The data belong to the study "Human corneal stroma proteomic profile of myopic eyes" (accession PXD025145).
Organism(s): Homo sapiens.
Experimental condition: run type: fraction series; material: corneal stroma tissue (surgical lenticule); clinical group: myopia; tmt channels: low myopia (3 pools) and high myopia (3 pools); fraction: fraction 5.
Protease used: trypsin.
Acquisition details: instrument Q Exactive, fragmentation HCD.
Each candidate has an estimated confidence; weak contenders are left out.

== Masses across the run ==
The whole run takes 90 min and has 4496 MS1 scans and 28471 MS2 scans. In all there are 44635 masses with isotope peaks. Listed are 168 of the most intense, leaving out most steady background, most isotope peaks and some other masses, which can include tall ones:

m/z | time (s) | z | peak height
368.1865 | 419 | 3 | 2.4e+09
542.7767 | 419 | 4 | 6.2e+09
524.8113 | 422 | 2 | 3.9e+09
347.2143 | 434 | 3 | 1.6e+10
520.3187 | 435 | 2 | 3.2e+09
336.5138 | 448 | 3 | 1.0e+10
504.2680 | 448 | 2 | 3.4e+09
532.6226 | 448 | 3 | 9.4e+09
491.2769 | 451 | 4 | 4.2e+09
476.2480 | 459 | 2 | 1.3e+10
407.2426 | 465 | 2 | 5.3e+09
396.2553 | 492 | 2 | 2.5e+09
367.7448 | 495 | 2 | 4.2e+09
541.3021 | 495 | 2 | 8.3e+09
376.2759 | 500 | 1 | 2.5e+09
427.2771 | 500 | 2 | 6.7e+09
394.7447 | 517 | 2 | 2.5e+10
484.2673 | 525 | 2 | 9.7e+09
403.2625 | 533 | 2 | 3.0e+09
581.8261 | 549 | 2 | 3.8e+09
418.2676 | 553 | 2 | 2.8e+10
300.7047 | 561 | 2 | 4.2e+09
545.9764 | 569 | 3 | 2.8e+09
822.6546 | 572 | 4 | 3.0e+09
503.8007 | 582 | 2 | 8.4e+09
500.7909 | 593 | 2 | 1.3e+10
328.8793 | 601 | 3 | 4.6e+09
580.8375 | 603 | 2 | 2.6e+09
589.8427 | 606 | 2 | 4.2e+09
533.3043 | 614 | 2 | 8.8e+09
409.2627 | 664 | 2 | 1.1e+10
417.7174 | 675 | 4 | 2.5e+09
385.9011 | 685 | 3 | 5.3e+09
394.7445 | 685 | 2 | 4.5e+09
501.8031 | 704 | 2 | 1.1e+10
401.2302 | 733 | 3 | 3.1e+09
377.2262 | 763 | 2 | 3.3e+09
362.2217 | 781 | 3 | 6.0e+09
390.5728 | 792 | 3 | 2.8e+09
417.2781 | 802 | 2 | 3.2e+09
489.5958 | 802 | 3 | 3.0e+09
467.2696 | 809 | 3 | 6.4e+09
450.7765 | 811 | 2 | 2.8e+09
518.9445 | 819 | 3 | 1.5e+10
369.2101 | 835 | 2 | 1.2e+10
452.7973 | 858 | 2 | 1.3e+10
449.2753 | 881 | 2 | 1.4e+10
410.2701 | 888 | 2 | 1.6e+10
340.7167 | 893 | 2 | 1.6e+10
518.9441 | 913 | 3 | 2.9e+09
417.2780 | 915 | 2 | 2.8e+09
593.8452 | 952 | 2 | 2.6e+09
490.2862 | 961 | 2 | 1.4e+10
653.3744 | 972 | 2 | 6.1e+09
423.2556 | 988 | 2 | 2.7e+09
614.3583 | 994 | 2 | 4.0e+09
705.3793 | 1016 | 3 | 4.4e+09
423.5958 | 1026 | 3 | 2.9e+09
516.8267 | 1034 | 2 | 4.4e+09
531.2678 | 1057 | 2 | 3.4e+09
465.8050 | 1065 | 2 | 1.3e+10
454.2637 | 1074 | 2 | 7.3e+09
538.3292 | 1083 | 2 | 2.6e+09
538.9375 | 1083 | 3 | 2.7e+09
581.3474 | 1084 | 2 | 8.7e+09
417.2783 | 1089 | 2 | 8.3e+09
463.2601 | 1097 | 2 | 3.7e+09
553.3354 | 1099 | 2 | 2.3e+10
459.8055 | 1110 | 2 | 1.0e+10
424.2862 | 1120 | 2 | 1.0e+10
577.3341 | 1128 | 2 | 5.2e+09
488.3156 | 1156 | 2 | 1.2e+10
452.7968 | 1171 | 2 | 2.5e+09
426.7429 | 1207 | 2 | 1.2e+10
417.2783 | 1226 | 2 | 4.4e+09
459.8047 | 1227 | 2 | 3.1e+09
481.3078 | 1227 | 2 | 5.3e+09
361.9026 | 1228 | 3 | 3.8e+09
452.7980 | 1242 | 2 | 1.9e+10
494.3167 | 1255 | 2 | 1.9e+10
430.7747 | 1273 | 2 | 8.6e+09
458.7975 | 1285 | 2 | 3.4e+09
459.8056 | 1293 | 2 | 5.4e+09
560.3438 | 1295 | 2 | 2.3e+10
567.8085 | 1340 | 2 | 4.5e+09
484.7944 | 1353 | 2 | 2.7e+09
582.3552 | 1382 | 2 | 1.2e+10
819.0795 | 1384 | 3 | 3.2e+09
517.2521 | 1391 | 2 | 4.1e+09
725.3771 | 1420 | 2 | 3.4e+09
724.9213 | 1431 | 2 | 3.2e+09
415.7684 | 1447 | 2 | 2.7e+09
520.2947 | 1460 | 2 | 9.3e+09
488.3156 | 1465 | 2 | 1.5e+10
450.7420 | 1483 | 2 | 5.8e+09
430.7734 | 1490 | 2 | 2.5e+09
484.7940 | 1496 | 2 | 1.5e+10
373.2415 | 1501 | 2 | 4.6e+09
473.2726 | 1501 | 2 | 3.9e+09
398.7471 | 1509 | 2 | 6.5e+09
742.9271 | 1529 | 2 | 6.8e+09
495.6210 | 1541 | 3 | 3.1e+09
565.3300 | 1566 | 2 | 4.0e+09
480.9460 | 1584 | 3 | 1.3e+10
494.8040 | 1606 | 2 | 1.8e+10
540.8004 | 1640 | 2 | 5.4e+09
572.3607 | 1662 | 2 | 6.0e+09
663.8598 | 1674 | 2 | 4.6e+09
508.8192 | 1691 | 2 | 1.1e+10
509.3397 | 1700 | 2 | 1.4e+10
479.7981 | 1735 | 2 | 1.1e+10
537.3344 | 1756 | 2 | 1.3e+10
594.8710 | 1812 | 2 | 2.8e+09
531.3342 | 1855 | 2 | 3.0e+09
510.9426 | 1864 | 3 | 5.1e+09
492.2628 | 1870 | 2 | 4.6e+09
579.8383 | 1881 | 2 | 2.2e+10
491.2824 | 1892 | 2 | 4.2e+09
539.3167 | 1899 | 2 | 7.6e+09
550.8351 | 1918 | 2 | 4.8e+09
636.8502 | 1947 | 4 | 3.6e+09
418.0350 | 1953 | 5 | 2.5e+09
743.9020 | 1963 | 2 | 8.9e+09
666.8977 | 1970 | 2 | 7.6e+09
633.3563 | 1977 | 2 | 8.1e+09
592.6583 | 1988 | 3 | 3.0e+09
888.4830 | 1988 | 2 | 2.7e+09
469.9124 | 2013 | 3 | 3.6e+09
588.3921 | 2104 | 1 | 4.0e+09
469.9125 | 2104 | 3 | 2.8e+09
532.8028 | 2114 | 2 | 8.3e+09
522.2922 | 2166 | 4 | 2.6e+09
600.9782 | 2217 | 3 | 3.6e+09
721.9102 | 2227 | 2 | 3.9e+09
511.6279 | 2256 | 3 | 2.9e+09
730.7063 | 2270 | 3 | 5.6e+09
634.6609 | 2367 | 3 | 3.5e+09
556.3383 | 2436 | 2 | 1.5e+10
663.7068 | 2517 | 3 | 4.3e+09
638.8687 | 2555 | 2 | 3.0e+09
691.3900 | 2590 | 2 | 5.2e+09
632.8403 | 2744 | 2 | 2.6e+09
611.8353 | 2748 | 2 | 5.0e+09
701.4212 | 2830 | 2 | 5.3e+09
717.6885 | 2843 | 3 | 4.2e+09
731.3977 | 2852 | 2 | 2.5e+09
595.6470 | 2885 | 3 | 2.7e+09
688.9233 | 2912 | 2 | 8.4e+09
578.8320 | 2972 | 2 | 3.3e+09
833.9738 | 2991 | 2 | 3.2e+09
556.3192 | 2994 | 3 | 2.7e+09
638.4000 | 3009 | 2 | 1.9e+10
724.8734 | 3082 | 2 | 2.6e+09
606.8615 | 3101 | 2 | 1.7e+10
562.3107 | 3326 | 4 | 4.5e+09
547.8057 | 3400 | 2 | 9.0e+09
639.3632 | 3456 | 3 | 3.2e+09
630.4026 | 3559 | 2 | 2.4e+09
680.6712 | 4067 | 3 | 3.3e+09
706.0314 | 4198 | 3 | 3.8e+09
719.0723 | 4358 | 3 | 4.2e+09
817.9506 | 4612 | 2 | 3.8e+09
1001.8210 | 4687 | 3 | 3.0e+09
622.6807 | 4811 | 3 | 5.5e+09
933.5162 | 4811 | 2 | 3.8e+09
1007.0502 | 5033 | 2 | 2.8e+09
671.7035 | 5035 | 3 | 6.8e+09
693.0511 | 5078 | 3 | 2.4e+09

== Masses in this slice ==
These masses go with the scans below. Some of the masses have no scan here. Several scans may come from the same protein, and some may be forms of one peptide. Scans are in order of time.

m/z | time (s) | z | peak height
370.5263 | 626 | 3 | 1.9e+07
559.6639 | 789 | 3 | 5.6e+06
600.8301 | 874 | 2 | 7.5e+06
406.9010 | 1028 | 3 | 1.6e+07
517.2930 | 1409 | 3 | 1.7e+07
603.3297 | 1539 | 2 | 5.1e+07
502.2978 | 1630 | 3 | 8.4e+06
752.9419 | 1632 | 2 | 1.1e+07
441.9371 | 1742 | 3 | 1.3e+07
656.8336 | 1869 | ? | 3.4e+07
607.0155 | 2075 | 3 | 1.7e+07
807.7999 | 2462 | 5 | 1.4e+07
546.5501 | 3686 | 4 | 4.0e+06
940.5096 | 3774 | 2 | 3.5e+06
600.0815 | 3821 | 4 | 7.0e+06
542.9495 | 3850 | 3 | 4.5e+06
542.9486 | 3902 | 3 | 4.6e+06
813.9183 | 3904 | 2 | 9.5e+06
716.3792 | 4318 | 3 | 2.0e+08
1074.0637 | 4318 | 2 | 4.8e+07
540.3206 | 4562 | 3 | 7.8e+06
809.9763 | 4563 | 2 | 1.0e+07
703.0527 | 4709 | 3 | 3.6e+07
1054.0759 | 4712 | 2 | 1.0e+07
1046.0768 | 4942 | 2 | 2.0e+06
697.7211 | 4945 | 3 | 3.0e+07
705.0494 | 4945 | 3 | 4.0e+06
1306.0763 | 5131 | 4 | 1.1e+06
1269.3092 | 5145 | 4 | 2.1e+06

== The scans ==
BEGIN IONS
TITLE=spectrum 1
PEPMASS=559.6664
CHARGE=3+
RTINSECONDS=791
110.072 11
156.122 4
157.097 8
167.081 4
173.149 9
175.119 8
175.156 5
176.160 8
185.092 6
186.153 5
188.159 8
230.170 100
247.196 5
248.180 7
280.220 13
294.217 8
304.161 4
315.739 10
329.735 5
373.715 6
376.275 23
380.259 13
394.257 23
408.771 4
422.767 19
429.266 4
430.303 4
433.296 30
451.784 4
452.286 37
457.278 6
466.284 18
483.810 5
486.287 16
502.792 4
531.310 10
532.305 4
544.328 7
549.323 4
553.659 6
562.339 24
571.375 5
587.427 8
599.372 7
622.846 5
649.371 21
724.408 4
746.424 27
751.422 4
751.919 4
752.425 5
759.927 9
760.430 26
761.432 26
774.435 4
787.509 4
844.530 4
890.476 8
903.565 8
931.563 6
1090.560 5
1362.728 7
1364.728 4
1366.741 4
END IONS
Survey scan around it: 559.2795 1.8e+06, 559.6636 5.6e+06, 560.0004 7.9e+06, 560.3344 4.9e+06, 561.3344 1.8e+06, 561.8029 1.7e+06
Assignments: 230.170 intact tag; 294.217 b1++; 329.735 b2++; 373.715 y5++; 376.275 y1; 394.257 b3++; 422.767 b4++; 433.296 y2; 457.278 b5-H2O++; 466.284 b5++; 544.328 y3-H2O; 549.323 b7-H2O++; 553.659 p-H2O+++; 562.339 y3; 587.427 b1; 622.846 b8++; 649.371 y4; 746.424 y5; 787.509 b3; 844.530 b4; 890.476 y7; 903.565 a5; 931.563 b5; 1090.560 y9
Best hit: (+229.16)-K(+229.16)AEGSPSEGK(+229.16) (prob. 0.99)

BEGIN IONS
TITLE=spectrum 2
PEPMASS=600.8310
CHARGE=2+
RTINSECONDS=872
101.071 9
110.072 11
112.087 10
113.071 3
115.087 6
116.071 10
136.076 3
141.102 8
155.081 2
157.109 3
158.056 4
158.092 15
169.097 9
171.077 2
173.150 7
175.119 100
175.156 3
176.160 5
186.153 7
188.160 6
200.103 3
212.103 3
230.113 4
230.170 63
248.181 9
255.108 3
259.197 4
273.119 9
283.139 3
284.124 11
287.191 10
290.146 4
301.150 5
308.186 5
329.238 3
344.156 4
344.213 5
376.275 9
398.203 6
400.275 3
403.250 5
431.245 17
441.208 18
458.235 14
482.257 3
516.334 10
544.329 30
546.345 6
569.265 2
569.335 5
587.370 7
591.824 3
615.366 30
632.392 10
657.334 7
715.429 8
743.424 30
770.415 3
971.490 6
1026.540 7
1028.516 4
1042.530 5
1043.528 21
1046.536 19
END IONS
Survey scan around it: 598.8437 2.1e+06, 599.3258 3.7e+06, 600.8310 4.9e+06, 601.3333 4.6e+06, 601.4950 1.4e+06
Assignments: 101.071 immonium Q; 112.087 immonium R-NH3; 141.102 internal PA-CO; 157.109 y1-H2O; 158.092 y1-NH3; 169.097 internal PA; 175.119 y1; 200.103 internal AQ; 230.170 intact tag; 259.197 a1; 273.119 y2-NH3; 284.124 internal PAD; 287.191 b1; 290.146 y2; 344.156 y3-NH3; 344.213 b2; 403.250 a3; 431.245 b3; 441.208 y4-NH3; 458.235 y4; 516.334 a4; 544.329 b4; 569.265 y5-NH3; 587.370 a5; 591.824 p-H2O++; 615.366 b5; 657.334 y6; 715.429 a6; 743.424 b6; 770.415 y7; 1026.540 b9
Best hit: (+229.16)-GGSLAQPADR (prob. 0.99)

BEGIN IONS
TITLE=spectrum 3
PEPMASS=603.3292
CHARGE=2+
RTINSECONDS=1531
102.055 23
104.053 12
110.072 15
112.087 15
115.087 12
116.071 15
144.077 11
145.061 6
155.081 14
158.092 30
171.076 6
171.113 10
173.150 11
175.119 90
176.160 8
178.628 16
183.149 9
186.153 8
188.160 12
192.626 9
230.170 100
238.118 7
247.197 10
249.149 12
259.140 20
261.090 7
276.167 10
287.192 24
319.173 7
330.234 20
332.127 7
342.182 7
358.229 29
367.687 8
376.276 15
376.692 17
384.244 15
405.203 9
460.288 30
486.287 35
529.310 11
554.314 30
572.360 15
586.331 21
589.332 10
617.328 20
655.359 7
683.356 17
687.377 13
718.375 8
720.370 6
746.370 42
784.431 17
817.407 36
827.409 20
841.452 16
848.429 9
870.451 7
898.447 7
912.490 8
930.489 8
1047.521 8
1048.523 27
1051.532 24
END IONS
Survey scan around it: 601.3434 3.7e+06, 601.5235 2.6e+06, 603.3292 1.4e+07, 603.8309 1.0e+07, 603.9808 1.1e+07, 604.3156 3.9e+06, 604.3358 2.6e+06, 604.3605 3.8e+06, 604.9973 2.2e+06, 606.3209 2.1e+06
Assignments: 102.055 immonium E; 104.053 immonium M; 112.087 immonium R-NH3; 158.092 y1-NH3; 175.119 y1; 230.170 intact tag; 259.140 y2-NH3; 276.167 y2; 330.234 a1; 332.127 internal MEA; 358.229 b1; 460.288 y4; 486.287 b2; 589.332 y5; 617.328 b3; 718.375 a4; 720.370 y6; 746.370 b4; 817.407 b5; 848.429 y7; 930.489 b6
Best hit: (+229.16)-QQMEALTR (prob. 0.99)

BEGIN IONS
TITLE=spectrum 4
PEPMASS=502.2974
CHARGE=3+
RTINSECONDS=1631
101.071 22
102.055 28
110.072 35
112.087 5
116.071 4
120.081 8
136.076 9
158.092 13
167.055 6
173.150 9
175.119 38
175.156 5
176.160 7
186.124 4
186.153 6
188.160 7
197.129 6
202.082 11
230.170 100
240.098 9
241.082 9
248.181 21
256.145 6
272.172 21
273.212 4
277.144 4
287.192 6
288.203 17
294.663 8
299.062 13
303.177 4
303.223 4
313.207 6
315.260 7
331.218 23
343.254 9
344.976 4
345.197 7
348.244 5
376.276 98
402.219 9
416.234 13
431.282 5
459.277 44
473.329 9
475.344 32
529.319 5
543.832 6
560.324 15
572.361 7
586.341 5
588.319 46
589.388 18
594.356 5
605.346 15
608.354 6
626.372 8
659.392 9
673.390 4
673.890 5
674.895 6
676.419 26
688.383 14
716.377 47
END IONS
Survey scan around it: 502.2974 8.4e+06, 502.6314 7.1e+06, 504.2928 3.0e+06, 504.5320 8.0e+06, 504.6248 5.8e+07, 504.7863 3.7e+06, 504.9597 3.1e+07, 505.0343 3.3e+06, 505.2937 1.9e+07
Assignments: 101.071 immonium Q; 102.055 immonium E; 230.170 intact tag; 303.223 a1; 331.218 b1; 376.276 y1; 431.282 a2; 459.277 b2; 475.344 y2; 560.324 a3; 572.361 y3-NH3; 588.319 b3; 589.388 y3; 659.392 y4-NH3; 676.419 y4; 688.383 a4; 716.377 b4
Best hit: (+229.16)-TQEQISNVK(+229.16) (prob. 0.99)

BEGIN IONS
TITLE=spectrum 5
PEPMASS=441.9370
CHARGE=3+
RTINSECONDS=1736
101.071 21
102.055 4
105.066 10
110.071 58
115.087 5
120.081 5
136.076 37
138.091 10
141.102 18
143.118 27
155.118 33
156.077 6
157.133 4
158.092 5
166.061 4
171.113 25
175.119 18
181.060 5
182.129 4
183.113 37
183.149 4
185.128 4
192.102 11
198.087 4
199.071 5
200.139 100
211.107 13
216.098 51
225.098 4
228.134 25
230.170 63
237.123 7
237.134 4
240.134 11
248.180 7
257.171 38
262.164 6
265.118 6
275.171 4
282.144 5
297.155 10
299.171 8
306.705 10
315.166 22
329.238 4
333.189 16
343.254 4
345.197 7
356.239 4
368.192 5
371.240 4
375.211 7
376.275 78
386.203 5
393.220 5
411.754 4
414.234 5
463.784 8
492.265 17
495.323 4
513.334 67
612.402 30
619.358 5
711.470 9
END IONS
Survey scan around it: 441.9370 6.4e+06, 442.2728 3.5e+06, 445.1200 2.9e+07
Assignments: 101.071 immonium Q; 110.071 immonium H; 143.118 internal AV-CO; 157.133 internal LA-CO; 171.113 internal AV; 185.128 internal LA; 198.087 internal SQ-H2O; 200.139 a2; 211.107 b2-NH3; 216.098 internal SQ; 228.134 b2; 230.170 intact tag; 237.134 internal VH; 257.171 y2++; 282.144 b3-NH3; 297.155 internal VSQ-H2O; 299.171 b3; 306.705 y3++; 315.166 internal VSQ; 356.239 y4++; 376.275 y1; 386.203 internal AVSQ; 411.754 y5-NH3++; 414.234 internal VSQV; 463.784 y6++; 495.323 y2-H2O; 513.334 y2; 612.402 y3; 711.470 y4
Best hit: NLAVSQVVHK(+229.16) (prob. 0.99)

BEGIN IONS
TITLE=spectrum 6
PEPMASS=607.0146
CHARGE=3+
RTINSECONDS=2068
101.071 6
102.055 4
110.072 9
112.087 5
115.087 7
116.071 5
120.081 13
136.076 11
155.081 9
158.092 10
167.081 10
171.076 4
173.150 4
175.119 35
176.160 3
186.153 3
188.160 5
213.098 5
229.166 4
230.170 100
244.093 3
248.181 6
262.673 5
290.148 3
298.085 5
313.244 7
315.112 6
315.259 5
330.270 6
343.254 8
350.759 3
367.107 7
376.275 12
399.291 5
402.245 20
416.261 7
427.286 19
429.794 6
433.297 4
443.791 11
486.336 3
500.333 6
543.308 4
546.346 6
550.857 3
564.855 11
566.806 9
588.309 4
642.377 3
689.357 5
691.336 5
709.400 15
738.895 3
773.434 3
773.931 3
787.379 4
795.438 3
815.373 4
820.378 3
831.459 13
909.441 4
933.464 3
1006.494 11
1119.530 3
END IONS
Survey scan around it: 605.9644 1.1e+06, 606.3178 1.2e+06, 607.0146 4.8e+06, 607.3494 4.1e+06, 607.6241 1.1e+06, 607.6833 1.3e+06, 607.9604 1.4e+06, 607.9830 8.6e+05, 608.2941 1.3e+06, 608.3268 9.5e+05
Assignments: 101.071 immonium Q; 102.055 immonium E; 112.087 immonium R-NH3; 158.092 y1-NH3; 175.119 y1; 230.170 intact tag; 315.259 a1; 343.254 b1; 350.759 b2++; 402.245 y3; 443.791 b4++; 500.333 b5++; 564.855 b6++; 691.336 y6; 709.400 b9++; 738.895 y11++; 773.434 b10++; 773.931 b10++ 13C; 820.378 y7; 933.464 y8; 1119.530 y10
Best hit: (+229.16)-LK(+229.16)GELESSDQVR (prob. 0.99)

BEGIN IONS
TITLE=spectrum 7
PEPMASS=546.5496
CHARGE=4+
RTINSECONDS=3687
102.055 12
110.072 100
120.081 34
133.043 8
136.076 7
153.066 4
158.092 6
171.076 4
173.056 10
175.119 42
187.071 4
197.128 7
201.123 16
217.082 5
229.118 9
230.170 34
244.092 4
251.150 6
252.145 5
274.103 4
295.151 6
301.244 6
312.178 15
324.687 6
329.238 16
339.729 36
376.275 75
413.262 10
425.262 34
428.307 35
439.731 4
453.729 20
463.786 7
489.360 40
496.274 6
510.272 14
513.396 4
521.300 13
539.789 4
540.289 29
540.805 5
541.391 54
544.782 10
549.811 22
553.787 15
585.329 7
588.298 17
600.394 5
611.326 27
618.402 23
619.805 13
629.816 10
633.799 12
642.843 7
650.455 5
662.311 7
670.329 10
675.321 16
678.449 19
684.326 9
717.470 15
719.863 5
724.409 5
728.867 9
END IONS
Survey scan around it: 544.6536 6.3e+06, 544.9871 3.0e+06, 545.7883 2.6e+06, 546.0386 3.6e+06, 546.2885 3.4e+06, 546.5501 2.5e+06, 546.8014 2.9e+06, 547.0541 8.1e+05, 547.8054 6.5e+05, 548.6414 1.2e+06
Assignments: 102.055 immonium E; 120.081 immonium F; 133.043 immonium C(cam); 230.170 intact tag; 324.687 b3++; 376.275 y1; 453.729 b5++; 489.360 y2; 510.272 b6++; 544.782 b7-H2O++; 553.787 b7++; 600.394 y3-H2O; 618.402 y3; 633.799 b8++; 675.321 b9-H2O++; 684.326 b9++; 717.470 y4
Best hit: (+229.16)-FRDEELSC(+57.02)TVVELK(+229.16) (prob. 0.99)

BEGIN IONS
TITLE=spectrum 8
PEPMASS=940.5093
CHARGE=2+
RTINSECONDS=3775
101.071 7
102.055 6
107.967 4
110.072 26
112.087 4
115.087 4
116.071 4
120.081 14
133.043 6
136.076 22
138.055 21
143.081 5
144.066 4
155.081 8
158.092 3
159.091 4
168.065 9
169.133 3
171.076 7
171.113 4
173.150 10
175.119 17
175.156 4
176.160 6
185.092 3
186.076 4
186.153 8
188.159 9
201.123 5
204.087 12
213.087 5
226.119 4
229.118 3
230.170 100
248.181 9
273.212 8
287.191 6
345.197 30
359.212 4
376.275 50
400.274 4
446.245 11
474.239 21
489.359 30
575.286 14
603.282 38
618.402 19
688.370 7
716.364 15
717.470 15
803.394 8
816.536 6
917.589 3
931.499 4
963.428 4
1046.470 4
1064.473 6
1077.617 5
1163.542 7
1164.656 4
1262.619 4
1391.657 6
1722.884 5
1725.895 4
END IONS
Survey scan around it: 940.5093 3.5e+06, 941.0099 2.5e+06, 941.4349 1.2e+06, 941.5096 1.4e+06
Compared with scan 7, the neutral mass is about 303.17 Da lighter. Shared peaks include that scan's y1, y2, y3 and y4.
Assignments: 102.055 immonium E; 133.043 immonium C(cam); 201.123 internal LS; 229.118 internal VE; 230.170 intact tag; 345.197 b1; 376.275 y1; 446.245 a2; 474.239 b2; 489.359 y2; 575.286 a3; 603.282 b3; 618.402 y3; 688.370 a4; 716.364 b4; 717.470 y4; 803.394 b5; 816.536 y5; 917.589 y6; 931.499 p-H2O++; 963.428 b6; 1046.470 b7-H2O; 1064.473 b7; 1077.617 y7; 1163.542 b8; 1164.656 y8; 1262.619 b9; 1391.657 b10
Best hit: (+229.16)-DEELSC(+57.02)TVVELK(+229.16) (prob. 0.99)

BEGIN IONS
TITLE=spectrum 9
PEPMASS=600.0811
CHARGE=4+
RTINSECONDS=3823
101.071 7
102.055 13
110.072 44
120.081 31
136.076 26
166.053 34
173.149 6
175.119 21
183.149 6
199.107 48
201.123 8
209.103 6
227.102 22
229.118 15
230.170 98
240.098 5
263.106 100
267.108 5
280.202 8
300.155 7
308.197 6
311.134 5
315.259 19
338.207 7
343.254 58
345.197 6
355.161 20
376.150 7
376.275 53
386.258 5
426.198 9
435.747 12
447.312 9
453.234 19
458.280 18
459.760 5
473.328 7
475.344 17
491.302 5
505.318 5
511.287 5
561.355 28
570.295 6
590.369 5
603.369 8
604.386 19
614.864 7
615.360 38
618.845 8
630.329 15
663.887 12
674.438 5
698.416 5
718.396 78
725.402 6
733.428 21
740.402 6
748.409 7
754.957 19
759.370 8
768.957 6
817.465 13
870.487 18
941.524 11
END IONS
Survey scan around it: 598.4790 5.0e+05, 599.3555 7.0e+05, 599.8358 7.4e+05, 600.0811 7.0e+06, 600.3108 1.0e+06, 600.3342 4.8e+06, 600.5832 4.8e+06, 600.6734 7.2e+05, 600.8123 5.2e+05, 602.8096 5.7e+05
Assignments: 101.071 immonium Q; 102.055 immonium E; 110.072 immonium H; 136.076 immonium Y; 230.170 intact tag; 315.259 a1; 343.254 b1; 355.161 internal PEQ; 376.150 internal PYD; 376.275 y1; 426.198 internal PEQA; 435.747 y5++; 475.344 y2; 603.369 b3; 604.386 y3; 618.845 y9-NH3++; 718.396 b4; 733.428 y4; 740.402 y11++; 817.465 b5; 870.487 y5; 941.524 y6
Best hit: (+229.16)-LPYDVTPEQALAHEEVK(+229.16) (prob. 0.99)

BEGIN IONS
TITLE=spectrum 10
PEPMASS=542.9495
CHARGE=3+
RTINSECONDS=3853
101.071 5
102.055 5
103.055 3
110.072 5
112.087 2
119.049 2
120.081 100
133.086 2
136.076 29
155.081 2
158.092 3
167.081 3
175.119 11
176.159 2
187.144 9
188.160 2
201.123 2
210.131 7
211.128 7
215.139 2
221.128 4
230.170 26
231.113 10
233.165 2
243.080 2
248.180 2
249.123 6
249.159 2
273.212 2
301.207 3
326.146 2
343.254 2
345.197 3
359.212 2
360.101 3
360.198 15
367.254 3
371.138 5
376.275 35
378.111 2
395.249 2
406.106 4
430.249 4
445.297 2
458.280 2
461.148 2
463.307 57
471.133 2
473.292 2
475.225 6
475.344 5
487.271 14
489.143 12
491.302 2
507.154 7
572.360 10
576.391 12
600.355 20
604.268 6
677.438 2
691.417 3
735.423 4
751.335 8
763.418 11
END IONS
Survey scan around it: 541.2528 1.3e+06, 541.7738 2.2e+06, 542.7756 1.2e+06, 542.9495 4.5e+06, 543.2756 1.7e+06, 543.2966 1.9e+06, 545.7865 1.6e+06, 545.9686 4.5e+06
Assignments: 101.071 immonium Q; 102.055 immonium E; 112.087 immonium R-NH3; 120.081 immonium F; 136.076 immonium Y; 158.092 y1-NH3; 175.119 y1; 230.170 intact tag; 273.212 a1; 301.207 b1; 360.198 y3; 430.249 b2; 475.225 y4; 487.271 b3; 572.360 a4; 600.355 b4; 604.268 y5; 735.423 a5; 751.335 y6; 763.418 b5
Best hit: (+229.16)-AEGLYLFEN(+0.98)GQR (prob. 0.99)

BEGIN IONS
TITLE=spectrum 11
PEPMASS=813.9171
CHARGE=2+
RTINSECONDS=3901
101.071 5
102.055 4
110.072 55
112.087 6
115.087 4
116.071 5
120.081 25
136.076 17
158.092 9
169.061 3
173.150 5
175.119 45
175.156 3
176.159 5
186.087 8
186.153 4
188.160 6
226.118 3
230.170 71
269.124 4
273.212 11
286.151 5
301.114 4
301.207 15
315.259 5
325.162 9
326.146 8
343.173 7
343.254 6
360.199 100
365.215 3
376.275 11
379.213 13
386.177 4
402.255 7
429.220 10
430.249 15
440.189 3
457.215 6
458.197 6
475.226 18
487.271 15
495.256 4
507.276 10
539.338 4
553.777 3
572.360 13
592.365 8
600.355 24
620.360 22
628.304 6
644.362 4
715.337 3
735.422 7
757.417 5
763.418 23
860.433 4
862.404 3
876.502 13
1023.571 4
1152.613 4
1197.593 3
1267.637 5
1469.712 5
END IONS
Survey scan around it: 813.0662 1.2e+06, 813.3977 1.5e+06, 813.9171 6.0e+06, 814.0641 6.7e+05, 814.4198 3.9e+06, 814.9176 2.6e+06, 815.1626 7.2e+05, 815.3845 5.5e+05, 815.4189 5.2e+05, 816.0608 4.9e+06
The same neutral mass as scan 10, in a different charge state. The peaks in common include scan 10's b1, b2, b3, b4, b5, y1, y3 and y4.
Assignments: 101.071 immonium Q; 102.055 immonium E; 112.087 immonium R-NH3; 120.081 immonium F; 136.076 immonium Y; 158.092 y1-NH3; 175.119 y1; 186.087 internal GQ; 230.170 intact tag; 273.212 a1; 286.151 y2-NH3; 301.114 internal N(+0.98)GQ; 301.207 b1; 343.173 y3-NH3; 360.199 y3; 402.255 a2; 430.249 b2; 457.215 y4-H2O; 458.197 y4-NH3; 475.226 y4; 487.271 b3; 572.360 a4; 600.355 b4; 735.422 a5; 763.418 b5; 876.502 b6; 1023.571 b7; 1152.613 b8; 1197.593 y10; 1267.637 b9
Best hit: (+229.16)-AEGLYLFEN(+0.98)GQR (prob. 0.99)

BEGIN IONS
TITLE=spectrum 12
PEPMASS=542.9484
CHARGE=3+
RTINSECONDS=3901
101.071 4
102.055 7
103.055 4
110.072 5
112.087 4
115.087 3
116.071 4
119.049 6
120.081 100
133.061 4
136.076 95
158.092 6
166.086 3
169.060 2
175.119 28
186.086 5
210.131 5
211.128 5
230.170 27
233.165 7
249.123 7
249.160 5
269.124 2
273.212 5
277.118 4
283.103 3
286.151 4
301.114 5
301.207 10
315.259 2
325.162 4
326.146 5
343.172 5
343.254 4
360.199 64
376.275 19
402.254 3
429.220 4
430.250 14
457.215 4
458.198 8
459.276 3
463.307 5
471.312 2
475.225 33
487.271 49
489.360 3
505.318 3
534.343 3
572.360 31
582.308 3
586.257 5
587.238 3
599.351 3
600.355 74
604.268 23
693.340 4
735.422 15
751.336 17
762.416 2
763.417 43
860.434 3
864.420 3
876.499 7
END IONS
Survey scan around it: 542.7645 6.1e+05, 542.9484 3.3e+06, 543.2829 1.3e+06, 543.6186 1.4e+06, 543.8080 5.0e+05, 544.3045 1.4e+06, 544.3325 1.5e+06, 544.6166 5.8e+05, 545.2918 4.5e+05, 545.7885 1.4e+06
The same precursor as scan 10. The peaks in common include that scan's b3, b4, b5, y1, y3, y4, y5 and y6.
Assignments: 101.071 immonium Q; 102.055 immonium E; 112.087 immonium R-NH3; 120.081 immonium F; 136.076 immonium Y; 158.092 y1-NH3; 175.119 y1; 186.086 internal GQ; 230.170 intact tag; 249.123 internal FE-CO; 273.212 a1; 277.118 internal FE; 286.151 y2-NH3; 301.114 internal N(+0.98)GQ; 301.207 b1; 343.172 y3-NH3; 360.199 y3; 402.254 a2; 430.250 b2; 457.215 y4-H2O; 458.198 y4-NH3; 459.276 a3; 475.225 y4; 487.271 b3; 572.360 a4; 586.257 y5-H2O; 587.238 y5-NH3; 600.355 b4; 604.268 y5; 735.422 a5; 751.336 y6; 763.417 b5; 864.420 y7; 876.499 b6
Best hit: (+229.16)-AEGLYLFEN(+0.98)GQR (prob. 0.99)

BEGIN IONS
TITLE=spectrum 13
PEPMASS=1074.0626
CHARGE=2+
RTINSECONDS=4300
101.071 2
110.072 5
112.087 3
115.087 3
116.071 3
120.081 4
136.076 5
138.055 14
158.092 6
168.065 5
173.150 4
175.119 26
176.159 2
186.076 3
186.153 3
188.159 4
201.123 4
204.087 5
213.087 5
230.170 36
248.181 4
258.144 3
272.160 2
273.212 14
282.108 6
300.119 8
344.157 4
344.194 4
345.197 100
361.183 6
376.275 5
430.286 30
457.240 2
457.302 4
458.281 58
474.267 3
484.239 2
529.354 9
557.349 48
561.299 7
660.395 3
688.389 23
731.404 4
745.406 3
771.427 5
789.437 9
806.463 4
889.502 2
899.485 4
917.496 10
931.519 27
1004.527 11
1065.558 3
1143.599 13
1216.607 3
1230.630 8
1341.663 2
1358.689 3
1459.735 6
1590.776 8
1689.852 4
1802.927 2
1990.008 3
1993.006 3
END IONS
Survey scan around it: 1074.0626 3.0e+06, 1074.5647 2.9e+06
Assignments: 101.071 immonium Q; 112.087 immonium R-NH3; 158.092 y1-NH3; 175.119 y1; 201.123 internal SL; 213.087 internal PD; 230.170 intact tag; 258.144 internal AVS; 272.160 internal SLA; 282.108 internal SPD-H2O; 300.119 internal SPD; 344.157 y3-NH3; 345.197 b1; 361.183 y3; 430.286 a2; 457.240 y4-NH3; 458.281 b2; 474.267 y4; 484.239 internal PDSLA; 529.354 a3; 557.349 b3; 561.299 y5; 660.395 a4; 688.389 b4; 731.404 y7; 771.427 b5-H2O; 789.437 b5; 889.502 a6; 899.485 b6-H2O; 917.496 b6; 931.519 y9; 1004.527 b7; 1065.558 p-NH3++; 1143.599 y11; 1216.607 b9; 1230.630 y12; 1341.663 y13-NH3; 1358.689 y13; 1459.735 y14; 1590.776 y15; 1689.852 y16; 1802.927 y17
Best hit: (+229.16)-DIVMTQSPDSLAVSLGER (prob. 0.99)

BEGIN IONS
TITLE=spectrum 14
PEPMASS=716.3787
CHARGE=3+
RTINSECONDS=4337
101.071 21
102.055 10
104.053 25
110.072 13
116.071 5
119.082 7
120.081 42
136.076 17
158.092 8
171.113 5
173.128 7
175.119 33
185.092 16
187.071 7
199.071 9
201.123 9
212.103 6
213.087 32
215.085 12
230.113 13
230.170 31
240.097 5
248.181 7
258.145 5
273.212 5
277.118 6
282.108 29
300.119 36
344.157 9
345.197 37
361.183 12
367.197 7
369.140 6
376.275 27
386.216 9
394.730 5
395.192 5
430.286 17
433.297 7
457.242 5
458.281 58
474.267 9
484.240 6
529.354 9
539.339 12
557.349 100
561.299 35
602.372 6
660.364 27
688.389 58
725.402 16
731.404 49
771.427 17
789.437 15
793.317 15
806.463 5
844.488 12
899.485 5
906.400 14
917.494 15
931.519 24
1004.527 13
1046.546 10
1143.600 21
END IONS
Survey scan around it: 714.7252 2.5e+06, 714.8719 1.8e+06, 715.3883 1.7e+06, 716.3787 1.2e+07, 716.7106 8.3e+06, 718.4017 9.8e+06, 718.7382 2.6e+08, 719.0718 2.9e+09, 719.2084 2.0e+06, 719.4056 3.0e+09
Same neutral mass as scan 13, at another charge. Recurring here: scan 13's b7, y1, y3, y4, y5, y7, y9 and y11.
Assignments: 101.071 immonium Q; 102.055 immonium E; 104.053 immonium M; 158.092 y1-NH3; 171.113 internal AV; 173.128 internal SL-CO; 175.119 y1; 185.092 internal SP; 187.071 internal GE; 201.123 internal SL; 212.103 internal TQ-H2O; 213.087 internal PD; 230.113 internal TQ; 230.170 intact tag; 258.145 internal AVS; 282.108 internal SPD-H2O; 300.119 internal SPD; 344.157 y3-NH3; 345.197 b1; 361.183 y3; 430.286 a2; 457.242 y4-NH3; 458.281 b2; 474.267 y4; 484.240 internal PDSLA; 529.354 a3; 539.339 b3-H2O; 557.349 b3; 561.299 y5; 660.364 y6; 688.389 b4; 731.404 y7; 771.427 b5-H2O; 789.437 b5; 844.488 y8; 899.485 b6-H2O; 917.494 b6; 931.519 y9; 1004.527 b7; 1046.546 y10; 1143.600 y11
Best hit: (+229.16)-DIVMTQSPDSLAVSLGER (prob. 0.99)

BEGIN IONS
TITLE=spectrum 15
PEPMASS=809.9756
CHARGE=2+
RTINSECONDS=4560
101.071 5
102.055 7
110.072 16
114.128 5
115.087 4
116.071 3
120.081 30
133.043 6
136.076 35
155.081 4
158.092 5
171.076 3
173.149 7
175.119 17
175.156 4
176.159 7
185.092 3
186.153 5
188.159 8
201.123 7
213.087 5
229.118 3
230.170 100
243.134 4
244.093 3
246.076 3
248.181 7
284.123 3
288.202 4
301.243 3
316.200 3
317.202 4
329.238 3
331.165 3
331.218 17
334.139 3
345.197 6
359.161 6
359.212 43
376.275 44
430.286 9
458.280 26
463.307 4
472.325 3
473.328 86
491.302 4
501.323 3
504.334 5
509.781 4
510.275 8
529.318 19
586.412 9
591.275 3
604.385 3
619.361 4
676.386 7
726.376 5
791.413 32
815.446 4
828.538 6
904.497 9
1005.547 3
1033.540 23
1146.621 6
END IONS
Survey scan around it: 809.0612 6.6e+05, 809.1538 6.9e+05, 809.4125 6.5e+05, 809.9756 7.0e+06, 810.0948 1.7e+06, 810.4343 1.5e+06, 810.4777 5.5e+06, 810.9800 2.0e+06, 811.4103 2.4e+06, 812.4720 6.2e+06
Assignments: 102.055 immonium E; 120.081 immonium F; 201.123 internal DL-CO; 229.118 internal DL; 230.170 intact tag; 243.134 internal LE; 331.218 a1; 334.139 internal AFD; 359.212 b1; 376.275 y1; 430.286 a2; 458.280 b2; 473.328 y2; 501.323 a3; 529.318 b3; 586.412 y3; 676.386 b4; 791.413 b5; 828.538 y5; 904.497 b6; 1005.547 a7; 1033.540 b7; 1146.621 b8
Best hit: (+229.16)-EVAFDLEIPK(+229.16) (prob. 0.99)

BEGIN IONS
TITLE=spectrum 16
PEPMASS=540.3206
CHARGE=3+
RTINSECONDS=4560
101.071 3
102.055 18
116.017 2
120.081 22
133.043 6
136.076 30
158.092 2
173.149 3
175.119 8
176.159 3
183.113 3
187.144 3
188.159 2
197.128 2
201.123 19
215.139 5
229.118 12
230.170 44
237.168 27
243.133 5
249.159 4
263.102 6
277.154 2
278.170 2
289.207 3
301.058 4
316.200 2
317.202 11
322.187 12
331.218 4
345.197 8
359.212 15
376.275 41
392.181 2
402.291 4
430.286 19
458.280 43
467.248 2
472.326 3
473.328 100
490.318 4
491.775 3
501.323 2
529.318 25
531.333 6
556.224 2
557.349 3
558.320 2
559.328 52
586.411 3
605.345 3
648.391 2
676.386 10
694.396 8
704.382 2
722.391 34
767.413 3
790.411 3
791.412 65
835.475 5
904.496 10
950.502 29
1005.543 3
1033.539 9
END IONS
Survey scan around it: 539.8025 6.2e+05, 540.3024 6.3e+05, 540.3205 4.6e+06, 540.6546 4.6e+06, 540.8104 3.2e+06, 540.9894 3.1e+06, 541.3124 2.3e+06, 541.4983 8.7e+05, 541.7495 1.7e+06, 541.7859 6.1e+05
The same neutral mass as scan 15, in a different charge state and at about the same time. Recurring here: that scan's b3, b4, b5, b6, b7, y1, y2 and y3.
Assignments: 102.055 immonium E; 120.081 immonium F; 201.123 internal DL-CO; 215.139 internal LE-CO; 229.118 internal DL; 230.170 intact tag; 237.168 y2++; 243.133 internal LE; 263.102 internal FD; 331.218 a1; 359.212 b1; 376.275 y1; 430.286 a2; 458.280 b2; 473.328 y2; 501.323 a3; 529.318 b3; 586.411 y3; 648.391 a4; 676.386 b4; 791.412 b5; 904.496 b6; 1005.543 a7; 1033.539 b7
Best hit: (+229.16)-EVAFDLEIPK(+229.16) (prob. 0.99)

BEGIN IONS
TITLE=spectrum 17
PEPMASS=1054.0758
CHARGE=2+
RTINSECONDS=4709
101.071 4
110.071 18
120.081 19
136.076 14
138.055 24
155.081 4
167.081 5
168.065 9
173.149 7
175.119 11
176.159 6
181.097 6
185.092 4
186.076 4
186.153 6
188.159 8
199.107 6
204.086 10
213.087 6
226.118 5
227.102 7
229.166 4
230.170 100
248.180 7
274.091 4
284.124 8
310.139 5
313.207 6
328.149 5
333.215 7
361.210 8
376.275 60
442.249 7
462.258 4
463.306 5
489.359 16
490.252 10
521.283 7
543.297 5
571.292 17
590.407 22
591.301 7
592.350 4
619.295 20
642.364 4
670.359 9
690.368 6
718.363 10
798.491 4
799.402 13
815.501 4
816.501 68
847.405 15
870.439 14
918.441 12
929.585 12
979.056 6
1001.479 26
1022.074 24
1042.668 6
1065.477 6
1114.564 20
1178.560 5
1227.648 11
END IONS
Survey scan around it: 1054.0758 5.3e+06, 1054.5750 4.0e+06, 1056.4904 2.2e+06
Assignments: 230.170 intact tag; 310.139 internal PET-H2O; 328.149 internal PET; 333.215 a1; 361.210 b1; 376.275 y1; 462.258 a2; 489.359 y2; 490.252 b2; 590.407 y3; 591.301 a3; 619.295 b3; 690.368 a4; 718.363 b4; 798.491 y5-H2O; 816.501 y5; 847.405 b5; 918.441 b6; 929.585 y6; 1001.479 b7-CH4SO; 1022.074 p-CH4SO++; 1042.668 y7; 1065.477 b7; 1114.564 b8-CH4SO; 1178.560 b8; 1227.648 b9-CH4SO
Best hit: (+229.16)-MEEVEAM(+15.99)LLPETLK(+229.16) (prob. 0.99)

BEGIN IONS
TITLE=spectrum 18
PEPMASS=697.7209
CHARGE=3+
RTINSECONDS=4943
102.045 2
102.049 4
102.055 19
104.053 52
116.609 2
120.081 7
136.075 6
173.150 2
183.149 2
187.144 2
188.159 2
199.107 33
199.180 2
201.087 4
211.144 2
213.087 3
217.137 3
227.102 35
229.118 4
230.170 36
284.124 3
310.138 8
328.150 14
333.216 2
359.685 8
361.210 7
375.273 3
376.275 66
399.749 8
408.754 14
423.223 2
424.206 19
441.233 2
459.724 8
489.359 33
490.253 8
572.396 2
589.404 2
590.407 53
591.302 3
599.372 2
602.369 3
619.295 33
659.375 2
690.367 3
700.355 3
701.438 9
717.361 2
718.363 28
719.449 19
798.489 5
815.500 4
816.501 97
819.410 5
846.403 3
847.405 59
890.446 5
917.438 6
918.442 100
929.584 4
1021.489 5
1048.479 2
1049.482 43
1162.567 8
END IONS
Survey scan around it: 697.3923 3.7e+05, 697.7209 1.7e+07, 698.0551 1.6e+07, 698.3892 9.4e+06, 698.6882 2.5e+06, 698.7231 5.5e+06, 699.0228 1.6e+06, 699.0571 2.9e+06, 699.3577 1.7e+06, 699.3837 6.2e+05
Against scan 17, the neutral mass is about 16.00 Da lighter. Shared peaks include that scan's b4, b5, b6, y1, y2, y3, y5 and y6. Moved by the same mass: scan 17's b7 to 1049.482, b8 to 1162.567.
Assignments: 102.055 immonium E; 104.053 immonium M; 183.149 internal LP-CO; 199.107 internal PE-CO; 201.087 internal EA; 211.144 internal LP; 227.102 internal PE; 229.118 internal EV; 230.170 intact tag; 310.138 internal PET-H2O; 328.150 internal PET; 333.216 a1; 361.210 b1; 376.275 y1; 399.749 y5-H2O++; 408.754 y5++; 441.233 internal LPET; 489.359 y2; 490.253 b2; 572.396 y3-H2O; 590.407 y3; 591.302 a3; 619.295 b3; 690.367 a4; 700.355 b4-H2O; 701.438 y4-H2O; 718.363 b4; 719.449 y4; 798.489 y5-H2O; 816.501 y5; 819.410 a5; 847.405 b5; 890.446 a6; 918.442 b6; 929.584 y6; 1021.489 a7; 1049.482 b7; 1162.567 b8
Best hit: (+229.16)-MEEVEAMLLPETLK(+229.16) (prob. 0.99)

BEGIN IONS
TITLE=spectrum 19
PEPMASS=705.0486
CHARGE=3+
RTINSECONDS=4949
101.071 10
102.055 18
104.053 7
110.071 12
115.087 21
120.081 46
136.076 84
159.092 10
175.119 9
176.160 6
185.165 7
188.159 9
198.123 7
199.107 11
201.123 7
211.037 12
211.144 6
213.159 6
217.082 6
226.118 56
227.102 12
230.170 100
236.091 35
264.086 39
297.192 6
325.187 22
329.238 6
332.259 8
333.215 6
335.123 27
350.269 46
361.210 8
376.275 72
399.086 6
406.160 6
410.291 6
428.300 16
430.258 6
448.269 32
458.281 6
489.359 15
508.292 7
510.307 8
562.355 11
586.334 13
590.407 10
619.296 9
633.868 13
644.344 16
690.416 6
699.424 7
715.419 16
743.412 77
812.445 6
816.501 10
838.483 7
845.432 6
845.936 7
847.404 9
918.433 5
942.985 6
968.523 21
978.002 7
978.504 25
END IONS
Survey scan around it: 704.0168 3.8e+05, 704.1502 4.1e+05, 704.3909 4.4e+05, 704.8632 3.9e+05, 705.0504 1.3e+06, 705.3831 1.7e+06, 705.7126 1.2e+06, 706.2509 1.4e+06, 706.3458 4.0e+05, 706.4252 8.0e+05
Assignments: 102.055 immonium E; 104.053 immonium M; 230.170 intact tag; 333.215 a1; 361.210 b1; 376.275 y1; 489.359 y2; 590.407 y3; 619.296 b3; 633.868 y9++; 812.445 y12++; 838.483 y5; 847.404 b5
Best hit: (+229.16)-MEEVEAMLLPETLK(+229.16) plus a sodium ion in place of a proton (+21.982 Da), site not determined (prob. 0.40)

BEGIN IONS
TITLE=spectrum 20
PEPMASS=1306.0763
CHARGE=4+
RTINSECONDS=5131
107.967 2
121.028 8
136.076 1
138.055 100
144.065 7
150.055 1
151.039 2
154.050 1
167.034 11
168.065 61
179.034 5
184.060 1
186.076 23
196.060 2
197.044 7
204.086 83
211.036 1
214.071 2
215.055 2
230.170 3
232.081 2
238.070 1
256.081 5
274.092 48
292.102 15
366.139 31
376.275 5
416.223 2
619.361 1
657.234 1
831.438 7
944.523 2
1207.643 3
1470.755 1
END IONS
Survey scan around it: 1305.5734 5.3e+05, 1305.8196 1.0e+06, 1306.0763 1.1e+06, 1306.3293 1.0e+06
Assignments: -
Best hit: unidentified

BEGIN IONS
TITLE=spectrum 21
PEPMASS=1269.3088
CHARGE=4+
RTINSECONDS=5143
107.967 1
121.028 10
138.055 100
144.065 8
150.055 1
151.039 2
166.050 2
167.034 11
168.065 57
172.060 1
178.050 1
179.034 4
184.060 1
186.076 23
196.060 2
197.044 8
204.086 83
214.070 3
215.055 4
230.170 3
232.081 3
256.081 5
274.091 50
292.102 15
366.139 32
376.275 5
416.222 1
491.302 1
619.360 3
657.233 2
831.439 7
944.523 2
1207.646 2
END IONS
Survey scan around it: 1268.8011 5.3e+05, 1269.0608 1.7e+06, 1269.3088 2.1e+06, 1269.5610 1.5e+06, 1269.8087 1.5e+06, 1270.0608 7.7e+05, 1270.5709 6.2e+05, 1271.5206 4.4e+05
Assignments: -
Best hit: none found

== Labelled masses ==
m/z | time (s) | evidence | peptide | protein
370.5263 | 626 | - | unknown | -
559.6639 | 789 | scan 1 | (+229.16)-K(+229.16)AEGSPSEGK(+229.16) | RRBP1
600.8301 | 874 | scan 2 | (+229.16)-GGSLAQPADR | CLEC11A
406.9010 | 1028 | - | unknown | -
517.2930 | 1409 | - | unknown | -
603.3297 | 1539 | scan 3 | (+229.16)-QQMEALTR | CLEC11A
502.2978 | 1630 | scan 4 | (+229.16)-TQEQISNVK(+229.16) | NEBL
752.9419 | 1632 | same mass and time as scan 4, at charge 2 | (+229.16)-TQEQISNVK(+229.16) | NEBL
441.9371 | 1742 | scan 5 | NLAVSQVVHK(+229.16) | SERPINA3
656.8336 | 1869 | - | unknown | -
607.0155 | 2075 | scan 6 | (+229.16)-LK(+229.16)GELESSDQVR | RRBP1
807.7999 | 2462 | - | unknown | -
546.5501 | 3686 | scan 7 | (+229.16)-FRDEELSC(+57.02)TVVELK(+229.16) | SERPINA3
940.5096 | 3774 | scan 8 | (+229.16)-DEELSC(+57.02)TVVELK(+229.16) | SERPINA3
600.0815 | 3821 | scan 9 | (+229.16)-LPYDVTPEQALAHEEVK(+229.16) | IQGAP1
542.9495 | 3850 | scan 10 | (+229.16)-AEGLYLFEN(+0.98)GQR | CLEC11A
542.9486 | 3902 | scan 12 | (+229.16)-AEGLYLFEN(+0.98)GQR | CLEC11A
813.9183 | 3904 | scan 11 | (+229.16)-AEGLYLFEN(+0.98)GQR | CLEC11A
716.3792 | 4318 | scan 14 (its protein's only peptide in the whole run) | (+229.16)-DIVMTQSPDSLAVSLGER | IGKV4-1 (rests on one peptide)
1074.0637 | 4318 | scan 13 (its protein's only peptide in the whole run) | (+229.16)-DIVMTQSPDSLAVSLGER | IGKV4-1 (rests on one peptide)
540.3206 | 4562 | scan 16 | (+229.16)-EVAFDLEIPK(+229.16) | ITIH1
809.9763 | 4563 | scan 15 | (+229.16)-EVAFDLEIPK(+229.16) | ITIH1
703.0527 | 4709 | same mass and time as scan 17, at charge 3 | (+229.16)-MEEVEAM(+15.99)LLPETLK(+229.16) | SERPINA3
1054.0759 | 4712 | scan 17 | (+229.16)-MEEVEAM(+15.99)LLPETLK(+229.16) | SERPINA3
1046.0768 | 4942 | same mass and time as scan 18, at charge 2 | (+229.16)-MEEVEAMLLPETLK(+229.16) | SERPINA3
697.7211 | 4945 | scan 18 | (+229.16)-MEEVEAMLLPETLK(+229.16) | SERPINA3
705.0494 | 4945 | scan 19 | (+229.16)-MEEVEAMLLPETLK(+229.16) plus a sodium ion in place of a proton (+21.982 Da), site not determined (only a guess) | SERPINA3, if the peptide is right
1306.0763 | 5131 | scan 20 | unknown | -
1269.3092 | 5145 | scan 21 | unknown | -

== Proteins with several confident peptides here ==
- Scans 1 and 6: 2 peptides of Ribosome-binding protein 1 (RRBP1, Q9P2E9). These scans cover residues 569-578 and 1184-1195 of its 1410 residues.
- Scans 2, 3, 10, 11 and 12: 3 peptides of C-type lectin domain family 11 member A (CLEC11A, Q9Y240). These scans cover residues 208-225 and 247-258 of its 323 residues.
- Scans 5, 7, 8, 17 and 18: 4 peptides of Alpha-1-antichymotrypsin (SERPINA3, P01011). These scans cover residues 254-267, 284-297 and 351-360 of its 423 residues. Scan 19 may belong here too.